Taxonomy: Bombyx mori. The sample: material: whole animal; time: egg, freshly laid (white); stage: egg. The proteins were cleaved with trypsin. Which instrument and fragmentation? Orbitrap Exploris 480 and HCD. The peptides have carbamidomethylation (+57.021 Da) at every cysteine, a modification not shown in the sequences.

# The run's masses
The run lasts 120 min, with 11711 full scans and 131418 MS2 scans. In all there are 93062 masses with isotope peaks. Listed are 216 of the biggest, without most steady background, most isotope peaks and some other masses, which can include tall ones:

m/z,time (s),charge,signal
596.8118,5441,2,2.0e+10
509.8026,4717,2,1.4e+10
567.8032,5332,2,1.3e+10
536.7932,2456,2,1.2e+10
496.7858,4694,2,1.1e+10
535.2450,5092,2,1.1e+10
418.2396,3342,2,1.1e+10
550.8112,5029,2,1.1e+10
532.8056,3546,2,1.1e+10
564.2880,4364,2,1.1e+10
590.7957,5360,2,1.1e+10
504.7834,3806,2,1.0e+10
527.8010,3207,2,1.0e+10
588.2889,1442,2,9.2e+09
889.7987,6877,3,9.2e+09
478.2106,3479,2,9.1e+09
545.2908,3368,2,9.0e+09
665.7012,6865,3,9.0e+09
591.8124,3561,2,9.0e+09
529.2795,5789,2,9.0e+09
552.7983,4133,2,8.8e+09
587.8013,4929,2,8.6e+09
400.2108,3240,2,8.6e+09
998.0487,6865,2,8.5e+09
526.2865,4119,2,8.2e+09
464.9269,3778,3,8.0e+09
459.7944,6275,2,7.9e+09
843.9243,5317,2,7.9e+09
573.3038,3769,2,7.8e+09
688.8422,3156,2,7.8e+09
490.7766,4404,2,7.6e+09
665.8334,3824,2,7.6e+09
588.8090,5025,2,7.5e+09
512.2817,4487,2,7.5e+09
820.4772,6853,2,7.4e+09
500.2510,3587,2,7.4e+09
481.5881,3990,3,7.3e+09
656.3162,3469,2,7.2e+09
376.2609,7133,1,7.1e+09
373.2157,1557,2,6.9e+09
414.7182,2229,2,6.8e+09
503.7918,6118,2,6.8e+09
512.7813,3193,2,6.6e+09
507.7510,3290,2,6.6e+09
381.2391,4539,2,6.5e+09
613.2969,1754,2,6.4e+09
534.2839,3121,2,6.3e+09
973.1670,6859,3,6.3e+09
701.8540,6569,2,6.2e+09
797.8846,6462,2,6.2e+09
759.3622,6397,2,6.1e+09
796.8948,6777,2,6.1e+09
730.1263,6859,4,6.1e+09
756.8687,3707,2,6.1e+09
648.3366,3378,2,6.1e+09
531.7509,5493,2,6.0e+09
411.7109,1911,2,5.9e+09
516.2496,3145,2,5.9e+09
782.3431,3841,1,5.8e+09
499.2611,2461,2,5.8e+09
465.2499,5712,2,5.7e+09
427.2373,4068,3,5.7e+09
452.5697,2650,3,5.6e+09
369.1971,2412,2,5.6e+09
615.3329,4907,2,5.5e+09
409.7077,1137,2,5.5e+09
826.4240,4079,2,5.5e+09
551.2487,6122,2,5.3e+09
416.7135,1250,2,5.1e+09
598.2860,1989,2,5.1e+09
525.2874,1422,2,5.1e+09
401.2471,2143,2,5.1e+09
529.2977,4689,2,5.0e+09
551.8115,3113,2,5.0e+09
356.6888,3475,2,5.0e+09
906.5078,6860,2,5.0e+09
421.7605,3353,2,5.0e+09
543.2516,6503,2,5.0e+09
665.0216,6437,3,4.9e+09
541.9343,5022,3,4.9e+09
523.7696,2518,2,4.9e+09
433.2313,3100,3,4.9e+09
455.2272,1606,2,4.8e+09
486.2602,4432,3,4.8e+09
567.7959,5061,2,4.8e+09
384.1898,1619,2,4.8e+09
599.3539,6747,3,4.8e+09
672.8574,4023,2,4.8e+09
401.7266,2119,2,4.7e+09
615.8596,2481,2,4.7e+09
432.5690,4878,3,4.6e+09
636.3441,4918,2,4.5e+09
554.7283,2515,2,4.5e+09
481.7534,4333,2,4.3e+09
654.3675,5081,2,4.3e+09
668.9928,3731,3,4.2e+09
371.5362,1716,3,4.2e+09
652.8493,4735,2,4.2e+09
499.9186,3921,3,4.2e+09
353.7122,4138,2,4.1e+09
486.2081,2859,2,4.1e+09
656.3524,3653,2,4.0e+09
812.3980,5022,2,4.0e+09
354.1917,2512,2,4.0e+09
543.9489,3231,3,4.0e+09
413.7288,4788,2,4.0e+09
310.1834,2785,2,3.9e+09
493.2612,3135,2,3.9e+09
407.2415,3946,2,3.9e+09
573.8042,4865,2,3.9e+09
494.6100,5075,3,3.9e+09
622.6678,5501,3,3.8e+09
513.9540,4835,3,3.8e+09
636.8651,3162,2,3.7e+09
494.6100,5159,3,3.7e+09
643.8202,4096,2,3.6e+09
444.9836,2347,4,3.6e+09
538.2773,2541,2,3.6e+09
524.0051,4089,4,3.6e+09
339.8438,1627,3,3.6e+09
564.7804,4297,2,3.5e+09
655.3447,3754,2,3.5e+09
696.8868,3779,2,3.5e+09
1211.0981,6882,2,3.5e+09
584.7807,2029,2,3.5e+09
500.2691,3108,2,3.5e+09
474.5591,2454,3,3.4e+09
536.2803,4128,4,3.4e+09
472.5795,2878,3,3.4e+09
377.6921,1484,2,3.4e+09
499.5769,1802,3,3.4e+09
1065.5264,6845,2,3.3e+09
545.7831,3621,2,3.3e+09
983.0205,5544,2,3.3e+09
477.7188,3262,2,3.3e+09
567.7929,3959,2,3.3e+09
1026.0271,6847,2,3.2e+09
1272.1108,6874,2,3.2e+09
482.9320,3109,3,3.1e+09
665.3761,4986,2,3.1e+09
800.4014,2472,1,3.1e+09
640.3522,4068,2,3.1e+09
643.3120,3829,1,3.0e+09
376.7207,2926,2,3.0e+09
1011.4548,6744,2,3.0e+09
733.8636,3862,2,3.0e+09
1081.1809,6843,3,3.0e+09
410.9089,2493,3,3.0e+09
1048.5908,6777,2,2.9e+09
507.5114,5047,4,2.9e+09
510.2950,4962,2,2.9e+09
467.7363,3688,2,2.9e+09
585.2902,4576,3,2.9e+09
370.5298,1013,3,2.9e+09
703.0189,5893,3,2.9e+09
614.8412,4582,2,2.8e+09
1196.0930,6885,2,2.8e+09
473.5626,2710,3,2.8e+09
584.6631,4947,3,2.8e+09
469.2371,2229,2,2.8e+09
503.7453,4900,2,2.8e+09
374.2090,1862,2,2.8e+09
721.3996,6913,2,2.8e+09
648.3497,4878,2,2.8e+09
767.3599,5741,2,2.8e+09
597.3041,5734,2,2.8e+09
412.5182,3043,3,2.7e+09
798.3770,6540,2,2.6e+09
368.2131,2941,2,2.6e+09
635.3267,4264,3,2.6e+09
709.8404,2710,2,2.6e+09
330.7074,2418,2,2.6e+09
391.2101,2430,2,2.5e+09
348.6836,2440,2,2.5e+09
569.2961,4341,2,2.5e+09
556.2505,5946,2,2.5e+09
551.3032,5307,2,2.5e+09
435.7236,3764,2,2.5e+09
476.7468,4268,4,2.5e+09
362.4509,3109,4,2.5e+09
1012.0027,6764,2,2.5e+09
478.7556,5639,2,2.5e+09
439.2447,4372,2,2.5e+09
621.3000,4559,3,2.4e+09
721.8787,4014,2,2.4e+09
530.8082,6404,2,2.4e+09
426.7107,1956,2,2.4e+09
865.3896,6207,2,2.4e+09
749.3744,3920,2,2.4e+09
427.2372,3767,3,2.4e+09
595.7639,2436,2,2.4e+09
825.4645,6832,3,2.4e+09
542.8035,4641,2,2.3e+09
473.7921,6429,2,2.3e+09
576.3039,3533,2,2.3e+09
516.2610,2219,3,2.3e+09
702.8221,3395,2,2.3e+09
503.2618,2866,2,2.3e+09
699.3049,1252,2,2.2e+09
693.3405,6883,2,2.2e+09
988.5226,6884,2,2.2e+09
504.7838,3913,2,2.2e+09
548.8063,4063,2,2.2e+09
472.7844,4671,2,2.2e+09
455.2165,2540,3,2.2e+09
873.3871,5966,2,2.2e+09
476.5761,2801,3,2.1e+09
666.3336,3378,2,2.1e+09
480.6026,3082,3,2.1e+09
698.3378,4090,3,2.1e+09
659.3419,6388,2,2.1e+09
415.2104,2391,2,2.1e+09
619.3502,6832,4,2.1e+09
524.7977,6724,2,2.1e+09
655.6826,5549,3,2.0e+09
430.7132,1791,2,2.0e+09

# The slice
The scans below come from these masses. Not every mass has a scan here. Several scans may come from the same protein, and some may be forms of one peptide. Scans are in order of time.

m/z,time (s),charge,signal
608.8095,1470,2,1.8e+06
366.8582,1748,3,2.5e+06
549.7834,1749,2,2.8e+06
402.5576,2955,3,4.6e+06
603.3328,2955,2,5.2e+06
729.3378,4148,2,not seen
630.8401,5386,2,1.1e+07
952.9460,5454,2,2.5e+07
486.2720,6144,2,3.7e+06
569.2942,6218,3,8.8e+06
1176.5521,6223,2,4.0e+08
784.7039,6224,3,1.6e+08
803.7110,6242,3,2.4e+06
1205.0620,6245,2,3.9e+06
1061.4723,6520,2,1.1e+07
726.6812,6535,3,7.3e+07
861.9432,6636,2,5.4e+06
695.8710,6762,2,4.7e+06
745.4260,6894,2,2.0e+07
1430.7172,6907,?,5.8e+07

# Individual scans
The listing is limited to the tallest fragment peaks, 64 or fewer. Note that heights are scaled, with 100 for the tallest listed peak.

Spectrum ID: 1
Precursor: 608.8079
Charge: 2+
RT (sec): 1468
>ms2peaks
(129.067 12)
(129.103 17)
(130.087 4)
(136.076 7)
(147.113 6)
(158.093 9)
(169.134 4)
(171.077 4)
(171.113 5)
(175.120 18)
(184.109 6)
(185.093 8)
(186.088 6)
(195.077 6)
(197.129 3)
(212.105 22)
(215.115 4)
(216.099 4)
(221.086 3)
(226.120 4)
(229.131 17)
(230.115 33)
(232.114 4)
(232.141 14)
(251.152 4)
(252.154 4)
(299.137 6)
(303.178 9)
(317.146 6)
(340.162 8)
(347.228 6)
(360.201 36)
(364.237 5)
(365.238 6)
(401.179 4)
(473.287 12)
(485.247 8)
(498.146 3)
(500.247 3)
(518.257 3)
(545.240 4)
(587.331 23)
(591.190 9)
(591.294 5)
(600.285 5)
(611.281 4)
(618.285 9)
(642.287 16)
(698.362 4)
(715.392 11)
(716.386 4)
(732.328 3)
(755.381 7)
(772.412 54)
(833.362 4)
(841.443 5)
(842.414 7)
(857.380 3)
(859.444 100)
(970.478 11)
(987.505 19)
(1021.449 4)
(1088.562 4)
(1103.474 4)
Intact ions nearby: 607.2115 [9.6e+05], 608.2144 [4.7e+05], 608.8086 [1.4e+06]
Assigned peaks:
129.067,b2
158.093,y1-NH3
171.113,int(LG)
175.120,y1
186.088,int(GQ)
212.105,b3-H2O
215.115,y2-NH3
216.099,int(QS)
230.115,b3
232.141,y2
299.137,int(TQS-H2O)
303.178,y3
317.146,int(TQS)
340.162,b4-H2O
360.201,y4
401.179,int(QSGQ)
473.287,y5
485.247,y10-H2O++
587.331,y6
698.362,y7-NH3
715.392,y7
755.381,y8-NH3
772.412,y8
842.414,y9-NH3
859.444,y9
970.478,y10-NH3
987.505,y10
1088.562,y11
What it could be: {"GATQSGQNLGAGR": "firm, 99%"}

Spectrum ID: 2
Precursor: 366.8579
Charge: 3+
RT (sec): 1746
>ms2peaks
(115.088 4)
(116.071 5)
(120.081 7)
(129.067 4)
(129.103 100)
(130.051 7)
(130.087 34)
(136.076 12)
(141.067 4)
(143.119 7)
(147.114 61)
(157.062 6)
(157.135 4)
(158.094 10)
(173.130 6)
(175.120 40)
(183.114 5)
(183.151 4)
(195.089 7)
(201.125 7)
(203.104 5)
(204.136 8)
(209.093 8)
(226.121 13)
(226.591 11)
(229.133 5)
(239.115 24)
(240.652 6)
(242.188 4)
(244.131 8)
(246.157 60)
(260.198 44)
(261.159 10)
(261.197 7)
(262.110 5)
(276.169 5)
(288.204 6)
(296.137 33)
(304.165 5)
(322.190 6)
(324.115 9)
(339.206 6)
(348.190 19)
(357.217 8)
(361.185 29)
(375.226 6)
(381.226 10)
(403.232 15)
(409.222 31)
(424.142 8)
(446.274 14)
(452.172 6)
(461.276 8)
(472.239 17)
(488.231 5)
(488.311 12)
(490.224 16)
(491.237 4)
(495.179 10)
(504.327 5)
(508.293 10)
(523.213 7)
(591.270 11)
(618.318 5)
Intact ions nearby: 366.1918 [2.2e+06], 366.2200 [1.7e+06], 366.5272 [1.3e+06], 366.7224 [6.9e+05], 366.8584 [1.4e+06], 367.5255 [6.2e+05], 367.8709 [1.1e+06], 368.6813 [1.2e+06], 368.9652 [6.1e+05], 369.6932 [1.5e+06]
Assigned peaks:
158.094,y1-NH3
175.120,y1
229.133,y2-NH3
239.115,b2
246.157,y2
296.137,b3
361.185,y3
381.226,a4
409.222,b4
490.224,y4
508.293,b5
What it could be: {"THGLVTEDAR": "firm, 99%"}

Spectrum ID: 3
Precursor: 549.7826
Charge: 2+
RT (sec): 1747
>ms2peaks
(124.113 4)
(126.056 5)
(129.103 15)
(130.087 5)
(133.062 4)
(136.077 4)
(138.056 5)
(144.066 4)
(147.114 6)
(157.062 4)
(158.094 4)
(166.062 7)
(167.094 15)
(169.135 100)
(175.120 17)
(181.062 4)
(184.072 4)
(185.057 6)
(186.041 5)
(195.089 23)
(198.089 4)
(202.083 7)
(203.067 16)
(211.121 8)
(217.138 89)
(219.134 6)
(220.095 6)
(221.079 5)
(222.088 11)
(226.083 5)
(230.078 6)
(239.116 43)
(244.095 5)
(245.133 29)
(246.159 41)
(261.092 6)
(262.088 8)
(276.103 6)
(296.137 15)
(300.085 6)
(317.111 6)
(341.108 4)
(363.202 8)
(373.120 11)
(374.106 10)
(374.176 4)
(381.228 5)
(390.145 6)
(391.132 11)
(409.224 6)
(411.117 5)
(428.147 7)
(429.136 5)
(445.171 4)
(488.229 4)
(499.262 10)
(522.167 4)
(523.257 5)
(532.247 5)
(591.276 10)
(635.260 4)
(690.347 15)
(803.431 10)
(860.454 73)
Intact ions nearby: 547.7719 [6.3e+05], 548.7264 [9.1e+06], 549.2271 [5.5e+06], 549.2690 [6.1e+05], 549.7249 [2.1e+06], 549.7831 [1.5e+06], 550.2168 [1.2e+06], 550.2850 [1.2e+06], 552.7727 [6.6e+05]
Same neutral mass as scan 2, in a different charge state and at about the same time. Shared peaks include that scan's b2, b3, b4, y1 and y2.
Assigned peaks:
158.094,y1-NH3
175.120,y1
211.121,a2
239.116,b2
246.159,y2
296.137,b3
381.228,a4
409.224,b4
499.262,y9++
591.276,y5
690.347,y6
803.431,y7
860.454,y8
What it could be: {"THGLVTEDAR": "firm, 99%"}

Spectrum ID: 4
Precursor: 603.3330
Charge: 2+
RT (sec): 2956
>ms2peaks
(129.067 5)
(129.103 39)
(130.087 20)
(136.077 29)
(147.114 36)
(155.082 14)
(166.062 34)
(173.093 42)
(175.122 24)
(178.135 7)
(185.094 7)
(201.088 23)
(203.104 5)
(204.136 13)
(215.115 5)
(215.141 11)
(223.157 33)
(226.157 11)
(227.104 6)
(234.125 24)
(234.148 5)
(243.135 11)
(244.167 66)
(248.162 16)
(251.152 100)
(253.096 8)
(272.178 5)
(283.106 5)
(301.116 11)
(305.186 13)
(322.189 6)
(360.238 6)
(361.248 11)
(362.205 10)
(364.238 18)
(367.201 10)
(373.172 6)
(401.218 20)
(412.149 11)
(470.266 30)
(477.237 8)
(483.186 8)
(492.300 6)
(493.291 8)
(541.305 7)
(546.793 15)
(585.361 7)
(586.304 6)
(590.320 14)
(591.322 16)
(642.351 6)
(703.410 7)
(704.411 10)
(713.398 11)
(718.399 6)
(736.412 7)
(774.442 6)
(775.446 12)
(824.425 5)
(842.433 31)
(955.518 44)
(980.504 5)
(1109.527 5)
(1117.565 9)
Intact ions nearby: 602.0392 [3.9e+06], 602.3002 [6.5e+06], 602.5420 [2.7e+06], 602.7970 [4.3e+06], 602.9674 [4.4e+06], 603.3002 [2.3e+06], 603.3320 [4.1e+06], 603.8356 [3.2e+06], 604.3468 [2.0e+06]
Assigned peaks:
129.103,y1-H2O
130.087,y1-NH3
147.114,y1
155.082,int(AT-H2O)
173.093,int(AT)
201.088,int(EA)
215.141,int(IE-CO)
223.157,a2
226.157,y2-H2O
227.104,int(PE)
243.135,int(IE)
244.167,y2
251.152,b2
364.238,b3
373.172,int(EATA)
470.266,y4
541.305,y5
546.793,y10++
642.351,y6
718.399,b7-H2O
736.412,b7
824.425,y8-H2O
842.433,y8
955.518,y9
What it could be: {"LHIEATAPEPK": "firm, 99%"}

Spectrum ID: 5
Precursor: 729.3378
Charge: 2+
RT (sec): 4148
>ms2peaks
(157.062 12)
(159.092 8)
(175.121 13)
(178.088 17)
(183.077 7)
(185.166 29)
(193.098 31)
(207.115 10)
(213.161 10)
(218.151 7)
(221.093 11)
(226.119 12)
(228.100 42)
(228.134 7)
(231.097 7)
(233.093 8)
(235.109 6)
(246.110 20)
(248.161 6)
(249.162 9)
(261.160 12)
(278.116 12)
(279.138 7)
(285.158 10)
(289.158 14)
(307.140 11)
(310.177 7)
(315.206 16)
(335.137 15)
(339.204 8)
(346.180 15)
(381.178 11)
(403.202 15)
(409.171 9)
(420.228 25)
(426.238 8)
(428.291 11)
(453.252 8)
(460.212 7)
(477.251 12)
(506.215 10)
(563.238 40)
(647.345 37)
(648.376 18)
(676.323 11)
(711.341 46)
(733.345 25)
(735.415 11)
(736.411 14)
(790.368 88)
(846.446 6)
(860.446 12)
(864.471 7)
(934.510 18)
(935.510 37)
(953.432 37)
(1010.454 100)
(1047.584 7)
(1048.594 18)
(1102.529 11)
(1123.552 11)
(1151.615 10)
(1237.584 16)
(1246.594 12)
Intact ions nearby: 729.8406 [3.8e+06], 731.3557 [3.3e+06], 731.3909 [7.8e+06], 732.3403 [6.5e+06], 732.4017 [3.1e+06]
Assigned peaks:
175.121,y1
193.098,a2
221.093,b2
228.134,int(GGL)
278.116,b3
285.158,int(GGLG)
307.140,a4
335.137,b4
506.215,y5
563.238,y6
676.323,y7
733.345,y8
790.368,y9
953.432,y10
1010.454,y11
1237.584,y14
What it could be: {"GYGGLGYGGLGGGCGR": "firm, 99%"}

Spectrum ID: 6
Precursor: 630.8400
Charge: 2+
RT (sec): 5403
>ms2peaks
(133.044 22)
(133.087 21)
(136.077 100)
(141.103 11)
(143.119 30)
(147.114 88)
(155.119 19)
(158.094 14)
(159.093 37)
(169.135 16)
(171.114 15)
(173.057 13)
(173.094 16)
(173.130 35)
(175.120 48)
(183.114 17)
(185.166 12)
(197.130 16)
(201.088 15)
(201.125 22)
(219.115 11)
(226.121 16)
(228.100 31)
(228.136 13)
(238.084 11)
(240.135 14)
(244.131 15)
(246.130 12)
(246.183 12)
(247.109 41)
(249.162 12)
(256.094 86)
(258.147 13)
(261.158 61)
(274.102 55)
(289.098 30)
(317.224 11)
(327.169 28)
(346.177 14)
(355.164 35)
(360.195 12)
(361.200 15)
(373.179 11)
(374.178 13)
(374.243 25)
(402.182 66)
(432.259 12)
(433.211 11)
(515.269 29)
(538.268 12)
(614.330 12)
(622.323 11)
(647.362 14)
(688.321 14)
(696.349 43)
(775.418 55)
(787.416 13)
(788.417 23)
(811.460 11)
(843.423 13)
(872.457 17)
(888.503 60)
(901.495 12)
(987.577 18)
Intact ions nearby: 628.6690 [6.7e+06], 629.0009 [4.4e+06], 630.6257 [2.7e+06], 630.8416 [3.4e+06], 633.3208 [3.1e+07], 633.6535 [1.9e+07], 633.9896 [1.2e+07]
Assigned peaks:
133.044,imm(C(cam))
147.114,y1
173.057,b2
240.135,int(GTV-H2O)
244.131,y2-NH3
256.094,b3-H2O
258.147,int(GTV)
261.158,y2
274.102,b3
355.164,b4-H2O
373.179,b4
374.243,y3
402.182,int(LCQ)
515.269,int(LCQL)
622.323,prec-NH3++
775.418,y6
888.503,y7
987.577,y8
What it could be: {"DGTVLCQLINK": "firm, 99%"}

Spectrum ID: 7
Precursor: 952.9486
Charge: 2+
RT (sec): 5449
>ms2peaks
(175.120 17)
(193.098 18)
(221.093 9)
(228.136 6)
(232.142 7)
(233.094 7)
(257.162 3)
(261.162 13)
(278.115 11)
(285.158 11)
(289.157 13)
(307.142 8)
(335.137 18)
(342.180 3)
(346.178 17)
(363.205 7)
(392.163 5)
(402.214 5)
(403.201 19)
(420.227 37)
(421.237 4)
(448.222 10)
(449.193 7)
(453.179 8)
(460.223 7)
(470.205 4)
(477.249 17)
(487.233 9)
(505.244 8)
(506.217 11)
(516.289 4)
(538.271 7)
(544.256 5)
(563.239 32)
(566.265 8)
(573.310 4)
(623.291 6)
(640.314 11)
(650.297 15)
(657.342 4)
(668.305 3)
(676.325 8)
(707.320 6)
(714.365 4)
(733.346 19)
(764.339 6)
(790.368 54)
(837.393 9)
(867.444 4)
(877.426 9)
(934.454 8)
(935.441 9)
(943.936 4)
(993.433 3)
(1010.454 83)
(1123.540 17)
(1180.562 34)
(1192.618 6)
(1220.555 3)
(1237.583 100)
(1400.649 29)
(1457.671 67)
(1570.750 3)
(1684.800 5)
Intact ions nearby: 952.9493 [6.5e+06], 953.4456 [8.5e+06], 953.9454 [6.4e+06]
Compared with scan 5, this peptide measures about 447.22 Da heavier. Recurring here: that scan's y1, y5, y6, y7, y8, y9, y11 and y14. Shifted by that mass: scan 5's y10 to 1400.649 (y15 here).
Assigned peaks:
175.120,y1
193.098,a2
221.093,b2
228.136,int(GGL)
232.142,y2
278.115,b3
285.158,int(GGLG)
307.142,a4
335.137,b4
420.227,a5
448.222,b5
449.193,y4
477.249,a6
487.233,b6-H2O
505.244,b6
506.217,y5
563.239,y6
640.314,a7
650.297,b7-H2O
668.305,b7
676.325,y7
707.320,b8-H2O
733.346,y8
764.339,b9-H2O
790.368,y9
877.426,b10-H2O
934.454,b11-H2O
943.936,prec-H2O++
993.433,y11-NH3
1010.454,y11
1123.540,y12
1180.562,y13
1220.555,y14-NH3
1237.583,y14
1400.649,y15
1457.671,y16
1570.750,y17
1684.800,y19
What it could be: {"GYGGLGYGGLGYGGLGGGCGR": "firm, 99%"}

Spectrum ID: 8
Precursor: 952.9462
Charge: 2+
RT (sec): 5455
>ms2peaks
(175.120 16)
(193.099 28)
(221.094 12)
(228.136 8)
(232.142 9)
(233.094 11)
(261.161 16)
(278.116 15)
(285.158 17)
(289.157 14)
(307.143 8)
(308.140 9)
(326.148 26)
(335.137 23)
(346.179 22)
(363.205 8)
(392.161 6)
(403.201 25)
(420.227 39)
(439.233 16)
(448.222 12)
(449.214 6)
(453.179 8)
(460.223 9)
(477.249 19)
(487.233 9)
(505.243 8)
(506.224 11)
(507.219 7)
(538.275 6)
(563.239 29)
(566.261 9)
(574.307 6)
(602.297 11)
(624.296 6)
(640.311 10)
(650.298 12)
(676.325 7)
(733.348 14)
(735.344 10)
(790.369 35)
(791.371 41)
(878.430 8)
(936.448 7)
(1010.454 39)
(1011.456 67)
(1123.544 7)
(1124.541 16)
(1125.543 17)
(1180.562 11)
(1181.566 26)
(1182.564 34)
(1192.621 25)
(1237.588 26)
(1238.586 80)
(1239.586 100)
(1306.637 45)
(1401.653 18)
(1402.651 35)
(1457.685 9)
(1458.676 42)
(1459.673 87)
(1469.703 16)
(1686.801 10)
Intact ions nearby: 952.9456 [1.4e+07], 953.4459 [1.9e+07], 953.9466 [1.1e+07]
Same precursor as scan 7 and at about the same time. Shared peaks include scan 7's y6, y7, y8, y9, y11, y12, y13 and y14.
Assigned peaks:
175.120,y1
193.099,a2
221.094,b2
228.136,int(GGL)
232.142,y2
278.116,b3
285.158,int(GGLG)
307.143,a4
335.137,b4
420.227,a5
448.222,b5
477.249,a6
487.233,b6-H2O
505.243,b6
563.239,y6
650.298,b7-H2O
676.325,y7
733.348,y8
790.369,y9
1010.454,y11
1123.544,y12
1180.562,y13
1237.588,y14
What it could be: {"GYGGLGYGGLGYGGLGGGCGR": "firm, 99%"}

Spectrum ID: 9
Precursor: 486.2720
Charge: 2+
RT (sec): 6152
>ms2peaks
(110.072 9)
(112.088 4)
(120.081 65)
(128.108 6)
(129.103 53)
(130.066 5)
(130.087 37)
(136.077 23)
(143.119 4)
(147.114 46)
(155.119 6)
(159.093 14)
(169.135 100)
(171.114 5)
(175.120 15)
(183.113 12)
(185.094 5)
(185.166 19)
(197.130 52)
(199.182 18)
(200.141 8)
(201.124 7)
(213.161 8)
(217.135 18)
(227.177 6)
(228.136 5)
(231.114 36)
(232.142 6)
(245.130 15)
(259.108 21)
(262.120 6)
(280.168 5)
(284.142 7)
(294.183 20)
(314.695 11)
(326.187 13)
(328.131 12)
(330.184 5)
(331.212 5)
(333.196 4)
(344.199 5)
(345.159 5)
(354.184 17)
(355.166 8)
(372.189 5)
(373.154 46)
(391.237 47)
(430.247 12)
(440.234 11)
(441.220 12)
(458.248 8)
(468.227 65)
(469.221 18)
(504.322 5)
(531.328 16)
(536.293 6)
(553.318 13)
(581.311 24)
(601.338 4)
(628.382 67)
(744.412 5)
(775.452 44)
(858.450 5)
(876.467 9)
Assigned peaks:
129.103,y1-H2O
130.087,y1-NH3
147.114,y1
159.093,imm(W)
199.182,a2
227.177,b2
333.196,y2
430.247,y3
858.450,y6
What it could be: {"IIEWPWK": "good, 90%"}

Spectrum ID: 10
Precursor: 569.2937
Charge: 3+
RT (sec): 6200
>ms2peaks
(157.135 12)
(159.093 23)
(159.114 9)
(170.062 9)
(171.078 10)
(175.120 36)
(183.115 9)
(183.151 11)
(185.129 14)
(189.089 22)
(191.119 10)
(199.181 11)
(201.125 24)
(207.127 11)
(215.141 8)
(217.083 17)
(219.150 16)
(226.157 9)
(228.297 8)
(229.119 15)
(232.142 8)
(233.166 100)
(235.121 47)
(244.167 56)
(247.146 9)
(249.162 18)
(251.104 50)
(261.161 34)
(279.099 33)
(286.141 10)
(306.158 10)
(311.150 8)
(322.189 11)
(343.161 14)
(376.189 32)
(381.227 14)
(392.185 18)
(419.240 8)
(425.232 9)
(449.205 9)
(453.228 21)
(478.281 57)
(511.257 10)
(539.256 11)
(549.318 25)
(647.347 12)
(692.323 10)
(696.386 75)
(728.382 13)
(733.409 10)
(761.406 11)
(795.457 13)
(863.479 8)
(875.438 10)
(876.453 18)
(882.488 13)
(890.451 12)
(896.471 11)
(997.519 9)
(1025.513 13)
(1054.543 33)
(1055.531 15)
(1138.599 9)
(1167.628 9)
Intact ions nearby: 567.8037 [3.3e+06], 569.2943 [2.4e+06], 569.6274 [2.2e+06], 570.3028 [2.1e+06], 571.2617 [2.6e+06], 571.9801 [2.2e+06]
Assigned peaks:
191.119,y3++
201.125,int(LD-CO)
207.127,int(PH-CO)
219.150,int(VF-CO)
226.157,y2-H2O
229.119,int(LD)
233.166,a2
235.121,int(PH)
244.167,y2
247.146,int(VF)
251.104,int(DY-CO)
261.161,b2
279.099,int(DY)
286.141,int(LGD)
306.158,int(APH)
376.189,b3
381.227,y3
392.185,int(LDY)
449.205,int(DYLG)
453.228,int(FAPH)
478.281,y4
511.257,a4
539.256,b4
549.318,y5
696.386,y6
795.457,y7
882.488,y8
997.519,y9
1054.543,y10
1167.628,y11
What it could be: {"FLDYLGDSVFAPHPK": "fair, 75%", "anything else": "speculative, 25%"}

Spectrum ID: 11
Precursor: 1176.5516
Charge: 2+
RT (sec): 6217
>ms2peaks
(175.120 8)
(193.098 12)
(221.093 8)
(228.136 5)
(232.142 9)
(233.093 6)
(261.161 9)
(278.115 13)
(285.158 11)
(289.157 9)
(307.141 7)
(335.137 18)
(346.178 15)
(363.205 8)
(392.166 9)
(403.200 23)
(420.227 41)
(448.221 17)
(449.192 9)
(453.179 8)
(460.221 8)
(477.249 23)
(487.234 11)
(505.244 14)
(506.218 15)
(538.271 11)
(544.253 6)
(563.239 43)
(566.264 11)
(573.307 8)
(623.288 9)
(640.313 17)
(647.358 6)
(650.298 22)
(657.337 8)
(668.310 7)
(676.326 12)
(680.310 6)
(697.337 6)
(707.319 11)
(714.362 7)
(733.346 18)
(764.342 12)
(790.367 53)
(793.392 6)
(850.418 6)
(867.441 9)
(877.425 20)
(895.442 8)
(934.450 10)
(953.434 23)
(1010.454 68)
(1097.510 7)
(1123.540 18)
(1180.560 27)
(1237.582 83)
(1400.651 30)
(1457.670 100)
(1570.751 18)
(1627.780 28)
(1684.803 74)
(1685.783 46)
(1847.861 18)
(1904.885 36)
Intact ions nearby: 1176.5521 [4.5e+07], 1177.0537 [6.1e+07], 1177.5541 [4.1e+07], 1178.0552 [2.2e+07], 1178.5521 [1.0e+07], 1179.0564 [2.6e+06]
Against scan 7, this peptide measures about 447.21 Da heavier. Recurring here: scan 7's y11, y12, y13, y14, y15, y16, y17 and y19.
Assigned peaks:
175.120,y1
193.098,a2
221.093,b2
228.136,int(GGL)
232.142,y2
278.115,b3
285.158,int(GGLG)
307.141,a4
335.137,b4
420.227,a5
448.221,b5
449.192,y4
477.249,a6
487.234,b6-H2O
505.244,b6
506.218,y5
563.239,y6
640.313,a7
650.298,b7-H2O
668.310,b7
676.326,y7
707.319,b8-H2O
733.346,y8
764.342,b9-H2O
790.367,y9
867.441,a10
877.425,b10-H2O
895.442,b10
934.450,b11-H2O
953.434,y10
1010.454,y11
1097.510,b12-H2O
1123.540,y12
1180.560,y13
1237.582,y14
1400.651,y15
1457.670,y16
1570.751,y17
1627.780,y18
1684.803,y19
1847.861,y20
1904.885,y21
What it could be: {"GYGGLGYGGLGYGGLGYGGLGGGCGR": "firm, 99%"}

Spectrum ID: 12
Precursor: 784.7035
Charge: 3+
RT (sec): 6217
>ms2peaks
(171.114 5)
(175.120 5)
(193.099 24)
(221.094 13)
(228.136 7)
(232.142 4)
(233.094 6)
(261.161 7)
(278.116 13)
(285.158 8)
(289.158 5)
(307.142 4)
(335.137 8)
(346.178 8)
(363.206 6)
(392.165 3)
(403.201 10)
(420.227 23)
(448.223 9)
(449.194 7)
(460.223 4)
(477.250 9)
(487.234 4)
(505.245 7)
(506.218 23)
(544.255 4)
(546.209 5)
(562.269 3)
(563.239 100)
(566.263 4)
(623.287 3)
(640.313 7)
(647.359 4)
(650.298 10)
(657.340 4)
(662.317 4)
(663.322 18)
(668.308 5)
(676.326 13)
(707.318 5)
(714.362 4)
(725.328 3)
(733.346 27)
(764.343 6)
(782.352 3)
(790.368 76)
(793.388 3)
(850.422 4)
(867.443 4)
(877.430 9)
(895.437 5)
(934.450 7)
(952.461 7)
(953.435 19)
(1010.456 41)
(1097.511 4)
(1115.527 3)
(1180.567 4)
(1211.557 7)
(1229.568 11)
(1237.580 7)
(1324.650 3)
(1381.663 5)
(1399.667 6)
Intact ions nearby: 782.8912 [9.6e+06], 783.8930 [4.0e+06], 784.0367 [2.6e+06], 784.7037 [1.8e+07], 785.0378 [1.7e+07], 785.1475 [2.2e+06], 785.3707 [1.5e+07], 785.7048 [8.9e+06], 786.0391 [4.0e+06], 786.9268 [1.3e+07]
Same neutral mass as scan 11, at another charge and at about the same time. Shared peaks include scan 11's y6, y7, y8, y9, y10, y11, y13 and y14.
Assigned peaks:
171.114,int(GL)
175.120,y1
193.099,a2
221.094,b2
228.136,int(GGL)
232.142,y2
278.116,b3
285.158,int(GGLG)
307.142,a4
335.137,b4
420.227,a5
448.223,b5
449.194,y4
477.250,a6
487.234,b6-H2O
505.245,b6
506.218,y5
546.209,y6-NH3
562.269,y12++
563.239,y6
640.313,a7
650.298,b7-H2O
668.308,b7
676.326,y7
707.318,b8-H2O
725.328,b8
733.346,y8
764.343,b9-H2O
782.352,b9
790.368,y9
867.443,a10
877.430,b10-H2O
895.437,b10
934.450,b11-H2O
952.461,b11
953.435,y10
1010.456,y11
1097.511,b12-H2O
1115.527,b12
1180.567,y13
1211.557,b14-H2O
1229.568,b14
1237.580,y14
1324.650,b15-H2O
1381.663,b16-H2O
1399.667,b16
What it could be: {"GYGGLGYGGLGYGGLGYGGLGGGCGR": "firm, 99%"}

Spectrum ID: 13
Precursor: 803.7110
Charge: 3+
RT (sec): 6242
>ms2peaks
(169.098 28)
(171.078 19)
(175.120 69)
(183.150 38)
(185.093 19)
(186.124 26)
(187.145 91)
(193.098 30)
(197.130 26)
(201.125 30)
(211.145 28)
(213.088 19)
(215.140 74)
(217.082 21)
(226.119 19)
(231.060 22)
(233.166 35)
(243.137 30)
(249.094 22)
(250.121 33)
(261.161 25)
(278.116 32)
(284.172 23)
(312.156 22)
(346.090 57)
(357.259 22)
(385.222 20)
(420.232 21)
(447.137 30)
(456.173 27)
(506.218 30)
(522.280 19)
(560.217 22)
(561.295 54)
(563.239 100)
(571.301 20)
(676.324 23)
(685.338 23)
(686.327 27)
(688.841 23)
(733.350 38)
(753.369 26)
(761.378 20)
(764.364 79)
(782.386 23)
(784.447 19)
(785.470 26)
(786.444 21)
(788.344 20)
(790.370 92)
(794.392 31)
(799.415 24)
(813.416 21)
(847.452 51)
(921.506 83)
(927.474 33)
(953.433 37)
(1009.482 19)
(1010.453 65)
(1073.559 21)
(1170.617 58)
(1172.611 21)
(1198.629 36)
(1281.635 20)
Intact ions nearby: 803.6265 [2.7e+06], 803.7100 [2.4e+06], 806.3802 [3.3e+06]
Assigned peaks: no assignments
What it could be: unknown

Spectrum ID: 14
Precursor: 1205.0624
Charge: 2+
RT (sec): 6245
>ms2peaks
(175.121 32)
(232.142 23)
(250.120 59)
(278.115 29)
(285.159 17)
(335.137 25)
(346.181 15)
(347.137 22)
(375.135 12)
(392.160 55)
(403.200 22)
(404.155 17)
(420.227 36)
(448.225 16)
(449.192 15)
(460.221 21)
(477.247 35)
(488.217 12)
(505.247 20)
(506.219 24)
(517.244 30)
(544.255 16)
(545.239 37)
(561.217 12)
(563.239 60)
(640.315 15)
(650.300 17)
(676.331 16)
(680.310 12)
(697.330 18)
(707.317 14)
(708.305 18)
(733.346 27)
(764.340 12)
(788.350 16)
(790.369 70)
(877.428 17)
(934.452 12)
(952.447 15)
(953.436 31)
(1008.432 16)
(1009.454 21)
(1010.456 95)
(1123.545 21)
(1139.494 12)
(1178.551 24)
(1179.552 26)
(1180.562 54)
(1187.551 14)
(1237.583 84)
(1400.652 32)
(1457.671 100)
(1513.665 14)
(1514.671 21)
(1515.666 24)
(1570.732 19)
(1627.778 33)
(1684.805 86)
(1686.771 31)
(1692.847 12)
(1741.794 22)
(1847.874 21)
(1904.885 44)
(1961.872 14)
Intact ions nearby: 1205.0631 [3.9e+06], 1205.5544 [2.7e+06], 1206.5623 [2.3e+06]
Assigned peaks: no assignments
What it could be: no reliable match

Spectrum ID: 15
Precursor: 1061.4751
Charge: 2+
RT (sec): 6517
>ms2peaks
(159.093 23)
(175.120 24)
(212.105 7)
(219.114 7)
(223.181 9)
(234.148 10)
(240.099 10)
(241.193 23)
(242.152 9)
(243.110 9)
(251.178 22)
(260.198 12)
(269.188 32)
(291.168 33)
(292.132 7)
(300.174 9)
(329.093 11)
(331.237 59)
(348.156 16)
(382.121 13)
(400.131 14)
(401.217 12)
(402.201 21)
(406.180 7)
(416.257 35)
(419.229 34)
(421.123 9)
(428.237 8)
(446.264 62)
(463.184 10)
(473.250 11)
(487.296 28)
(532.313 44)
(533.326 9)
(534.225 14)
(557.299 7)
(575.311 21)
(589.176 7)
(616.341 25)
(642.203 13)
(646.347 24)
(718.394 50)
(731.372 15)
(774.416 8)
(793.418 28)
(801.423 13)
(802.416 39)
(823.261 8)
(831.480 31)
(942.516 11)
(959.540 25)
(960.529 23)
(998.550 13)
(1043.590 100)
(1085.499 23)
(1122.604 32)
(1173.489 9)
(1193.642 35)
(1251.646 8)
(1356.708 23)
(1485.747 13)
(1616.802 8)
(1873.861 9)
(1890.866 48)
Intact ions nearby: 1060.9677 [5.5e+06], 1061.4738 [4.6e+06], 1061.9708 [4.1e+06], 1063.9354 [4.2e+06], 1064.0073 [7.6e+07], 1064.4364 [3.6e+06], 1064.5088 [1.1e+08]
Assigned peaks: no assignments
What it could be: unassigned

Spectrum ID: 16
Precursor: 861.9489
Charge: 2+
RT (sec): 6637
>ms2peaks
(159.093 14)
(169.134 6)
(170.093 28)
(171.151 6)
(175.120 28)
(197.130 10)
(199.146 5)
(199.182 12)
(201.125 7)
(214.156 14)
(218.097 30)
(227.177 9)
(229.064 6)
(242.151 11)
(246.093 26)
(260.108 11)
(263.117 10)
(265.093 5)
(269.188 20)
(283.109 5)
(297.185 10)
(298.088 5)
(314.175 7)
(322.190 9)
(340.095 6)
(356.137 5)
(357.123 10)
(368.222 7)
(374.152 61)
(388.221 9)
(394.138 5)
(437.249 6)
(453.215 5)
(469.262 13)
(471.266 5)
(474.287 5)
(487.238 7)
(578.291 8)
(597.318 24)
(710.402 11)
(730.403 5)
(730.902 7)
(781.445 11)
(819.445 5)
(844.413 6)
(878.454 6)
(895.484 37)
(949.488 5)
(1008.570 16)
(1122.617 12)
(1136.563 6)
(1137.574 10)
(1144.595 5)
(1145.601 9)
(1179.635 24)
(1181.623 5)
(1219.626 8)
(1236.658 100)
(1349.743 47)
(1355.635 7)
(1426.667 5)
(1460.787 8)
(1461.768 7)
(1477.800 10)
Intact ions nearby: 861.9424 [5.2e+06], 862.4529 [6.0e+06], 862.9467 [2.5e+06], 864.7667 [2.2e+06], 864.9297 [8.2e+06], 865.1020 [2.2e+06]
Assigned peaks:
175.120,y1
214.156,int(QL-CO)
218.097,a2
229.064,b2-NH3
242.151,int(QL)
246.093,b2
260.108,int(MQ)
322.190,y2
356.137,b3-H2O
357.123,b3-NH3
374.152,b3
469.262,y3
487.238,b4
597.318,y4
710.402,y5
781.445,y6
878.454,y7-NH3
895.484,y7
1008.570,y8
1122.617,y9
1179.635,y10
1219.626,y11-NH3
1236.658,y11
1349.743,y12
1460.787,y13-NH3
1477.800,y13
What it could be: {"NMQLGGNINAIQFFR": "firm, 99%"}

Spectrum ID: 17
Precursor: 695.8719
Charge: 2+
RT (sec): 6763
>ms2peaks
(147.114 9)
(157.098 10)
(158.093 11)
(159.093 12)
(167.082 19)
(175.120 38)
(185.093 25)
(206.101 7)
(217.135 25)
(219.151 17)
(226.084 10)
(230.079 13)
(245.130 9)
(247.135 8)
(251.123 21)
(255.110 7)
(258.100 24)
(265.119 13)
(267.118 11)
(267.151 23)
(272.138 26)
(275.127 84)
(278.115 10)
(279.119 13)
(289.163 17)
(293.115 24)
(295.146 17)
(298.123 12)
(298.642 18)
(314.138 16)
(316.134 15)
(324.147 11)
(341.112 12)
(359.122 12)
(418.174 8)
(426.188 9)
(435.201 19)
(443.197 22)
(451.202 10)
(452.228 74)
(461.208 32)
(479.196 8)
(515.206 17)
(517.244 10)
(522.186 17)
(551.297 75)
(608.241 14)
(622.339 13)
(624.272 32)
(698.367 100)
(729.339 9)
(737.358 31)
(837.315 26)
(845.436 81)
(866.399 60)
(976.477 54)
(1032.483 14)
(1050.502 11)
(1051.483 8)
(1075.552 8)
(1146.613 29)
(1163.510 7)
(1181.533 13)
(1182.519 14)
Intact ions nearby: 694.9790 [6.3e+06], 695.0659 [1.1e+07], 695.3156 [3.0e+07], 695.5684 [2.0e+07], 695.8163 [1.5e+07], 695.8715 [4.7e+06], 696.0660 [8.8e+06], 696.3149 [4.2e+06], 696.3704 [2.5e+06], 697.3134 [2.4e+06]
Assigned peaks:
147.114,y1
217.135,a2
245.130,b2
622.339,y11++
1032.483,b9
1146.613,y10
What it could be: {"FPPGELFEDVLK": "good, 90%"}

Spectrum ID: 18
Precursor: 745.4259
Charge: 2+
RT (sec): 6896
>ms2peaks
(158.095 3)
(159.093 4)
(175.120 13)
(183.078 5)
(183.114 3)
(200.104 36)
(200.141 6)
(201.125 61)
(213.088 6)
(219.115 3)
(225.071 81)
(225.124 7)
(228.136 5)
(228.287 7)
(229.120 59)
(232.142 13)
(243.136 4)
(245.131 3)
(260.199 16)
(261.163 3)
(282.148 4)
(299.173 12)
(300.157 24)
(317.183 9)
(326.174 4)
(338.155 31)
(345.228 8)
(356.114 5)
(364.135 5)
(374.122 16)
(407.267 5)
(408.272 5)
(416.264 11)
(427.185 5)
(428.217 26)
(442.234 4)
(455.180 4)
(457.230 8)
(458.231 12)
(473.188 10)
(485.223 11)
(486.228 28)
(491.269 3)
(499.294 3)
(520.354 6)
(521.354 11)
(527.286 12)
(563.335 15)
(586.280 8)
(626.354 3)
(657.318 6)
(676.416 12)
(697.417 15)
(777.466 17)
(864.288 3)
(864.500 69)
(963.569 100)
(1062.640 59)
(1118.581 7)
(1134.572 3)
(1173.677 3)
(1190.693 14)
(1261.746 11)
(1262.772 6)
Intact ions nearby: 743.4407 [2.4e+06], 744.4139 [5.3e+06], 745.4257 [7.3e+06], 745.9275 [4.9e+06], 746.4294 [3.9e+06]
Assigned peaks:
158.095,y1-NH3
175.120,y1
200.104,int(AQ)
200.141,int(QV-CO)
201.125,a2
219.115,int(FA)
228.136,int(QV)
229.120,b2
232.142,y2
261.163,int(LF)
282.148,b3-H2O
299.173,int(AQV)
300.157,b3
345.228,y3
416.264,y4
428.217,b4
499.294,a5
527.286,b5
563.335,y5
626.354,b6
676.416,y6
777.466,y7
864.500,y8
963.569,y9
1062.640,y10
1173.677,y11-NH3
1190.693,y11
1261.746,y12
What it could be: {"DIAQVVSTLFALGR": "firm, 99%"}

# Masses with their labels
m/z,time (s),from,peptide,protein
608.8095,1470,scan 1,GATQSGQNLGAGR,Transgelin (Q1HPM4)
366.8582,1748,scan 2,THGLVTEDAR,Arf-GAP domain-containing protein (A0A8R1WJT7)
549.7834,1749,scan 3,THGLVTEDAR,Arf-GAP domain-containing protein (A0A8R1WJT7)
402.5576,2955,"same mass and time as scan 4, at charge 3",LHIEATAPEPK,Arf-GAP domain-containing protein (A0A8R1WJT7)
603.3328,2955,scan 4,LHIEATAPEPK,Arf-GAP domain-containing protein (A0A8R1WJT7)
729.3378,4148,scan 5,GYGGLGYGGLGGGCGR,Chorion class B protein B.L1 (P05685)
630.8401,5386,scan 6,DGTVLCQLINK,Transgelin (Q1HPM4)
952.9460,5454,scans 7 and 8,GYGGLGYGGLGYGGLGGGCGR,Chorion class B protein B.L1 (P05685)
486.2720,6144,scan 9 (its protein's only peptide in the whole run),IIEWPWK,SLC41A/MgtE integral membrane domain-containing protein (A0A8R2RBC4) (rests on one peptide)
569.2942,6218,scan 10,FLDYLGDSVFAPHPK (uncertain),-
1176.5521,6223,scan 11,GYGGLGYGGLGYGGLGYGGLGGGCGR,Chorion class B protein B.L1 (P05685)
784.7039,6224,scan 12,GYGGLGYGGLGYGGLGYGGLGGGCGR,Chorion class B protein B.L1 (P05685)
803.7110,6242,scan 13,unlabelled,-
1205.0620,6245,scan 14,unlabelled,-
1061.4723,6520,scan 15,unlabelled,-
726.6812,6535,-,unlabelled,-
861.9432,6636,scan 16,NMQLGGNINAIQFFR,Arf-GAP domain-containing protein (A0A8R1WJT7)
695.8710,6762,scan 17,FPPGELFEDVLK,Transgelin (Q1HPM4)
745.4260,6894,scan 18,DIAQVVSTLFALGR,Transgelin (Q1HPM4)
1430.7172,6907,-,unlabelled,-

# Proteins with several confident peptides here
- Scans 1, 6, 17 and 18: 4 peptides of Transgelin (733016, Q1HPM4). These scans cover residues 35-57, 107-120 and 166-178 of its 184 residues.
- Scans 2, 3, 4 and 16: 3 peptides of Arf-GAP domain-containing protein (101746692, A0A8R1WJT7). These scans cover residues 80-104 and 134-144 of its 503 residues.
- Scans 5, 7, 8, 11 and 12: 3 peptides of Chorion class B protein B.L1 (P05685). These scans cover residues 11-36 of its 147 residues.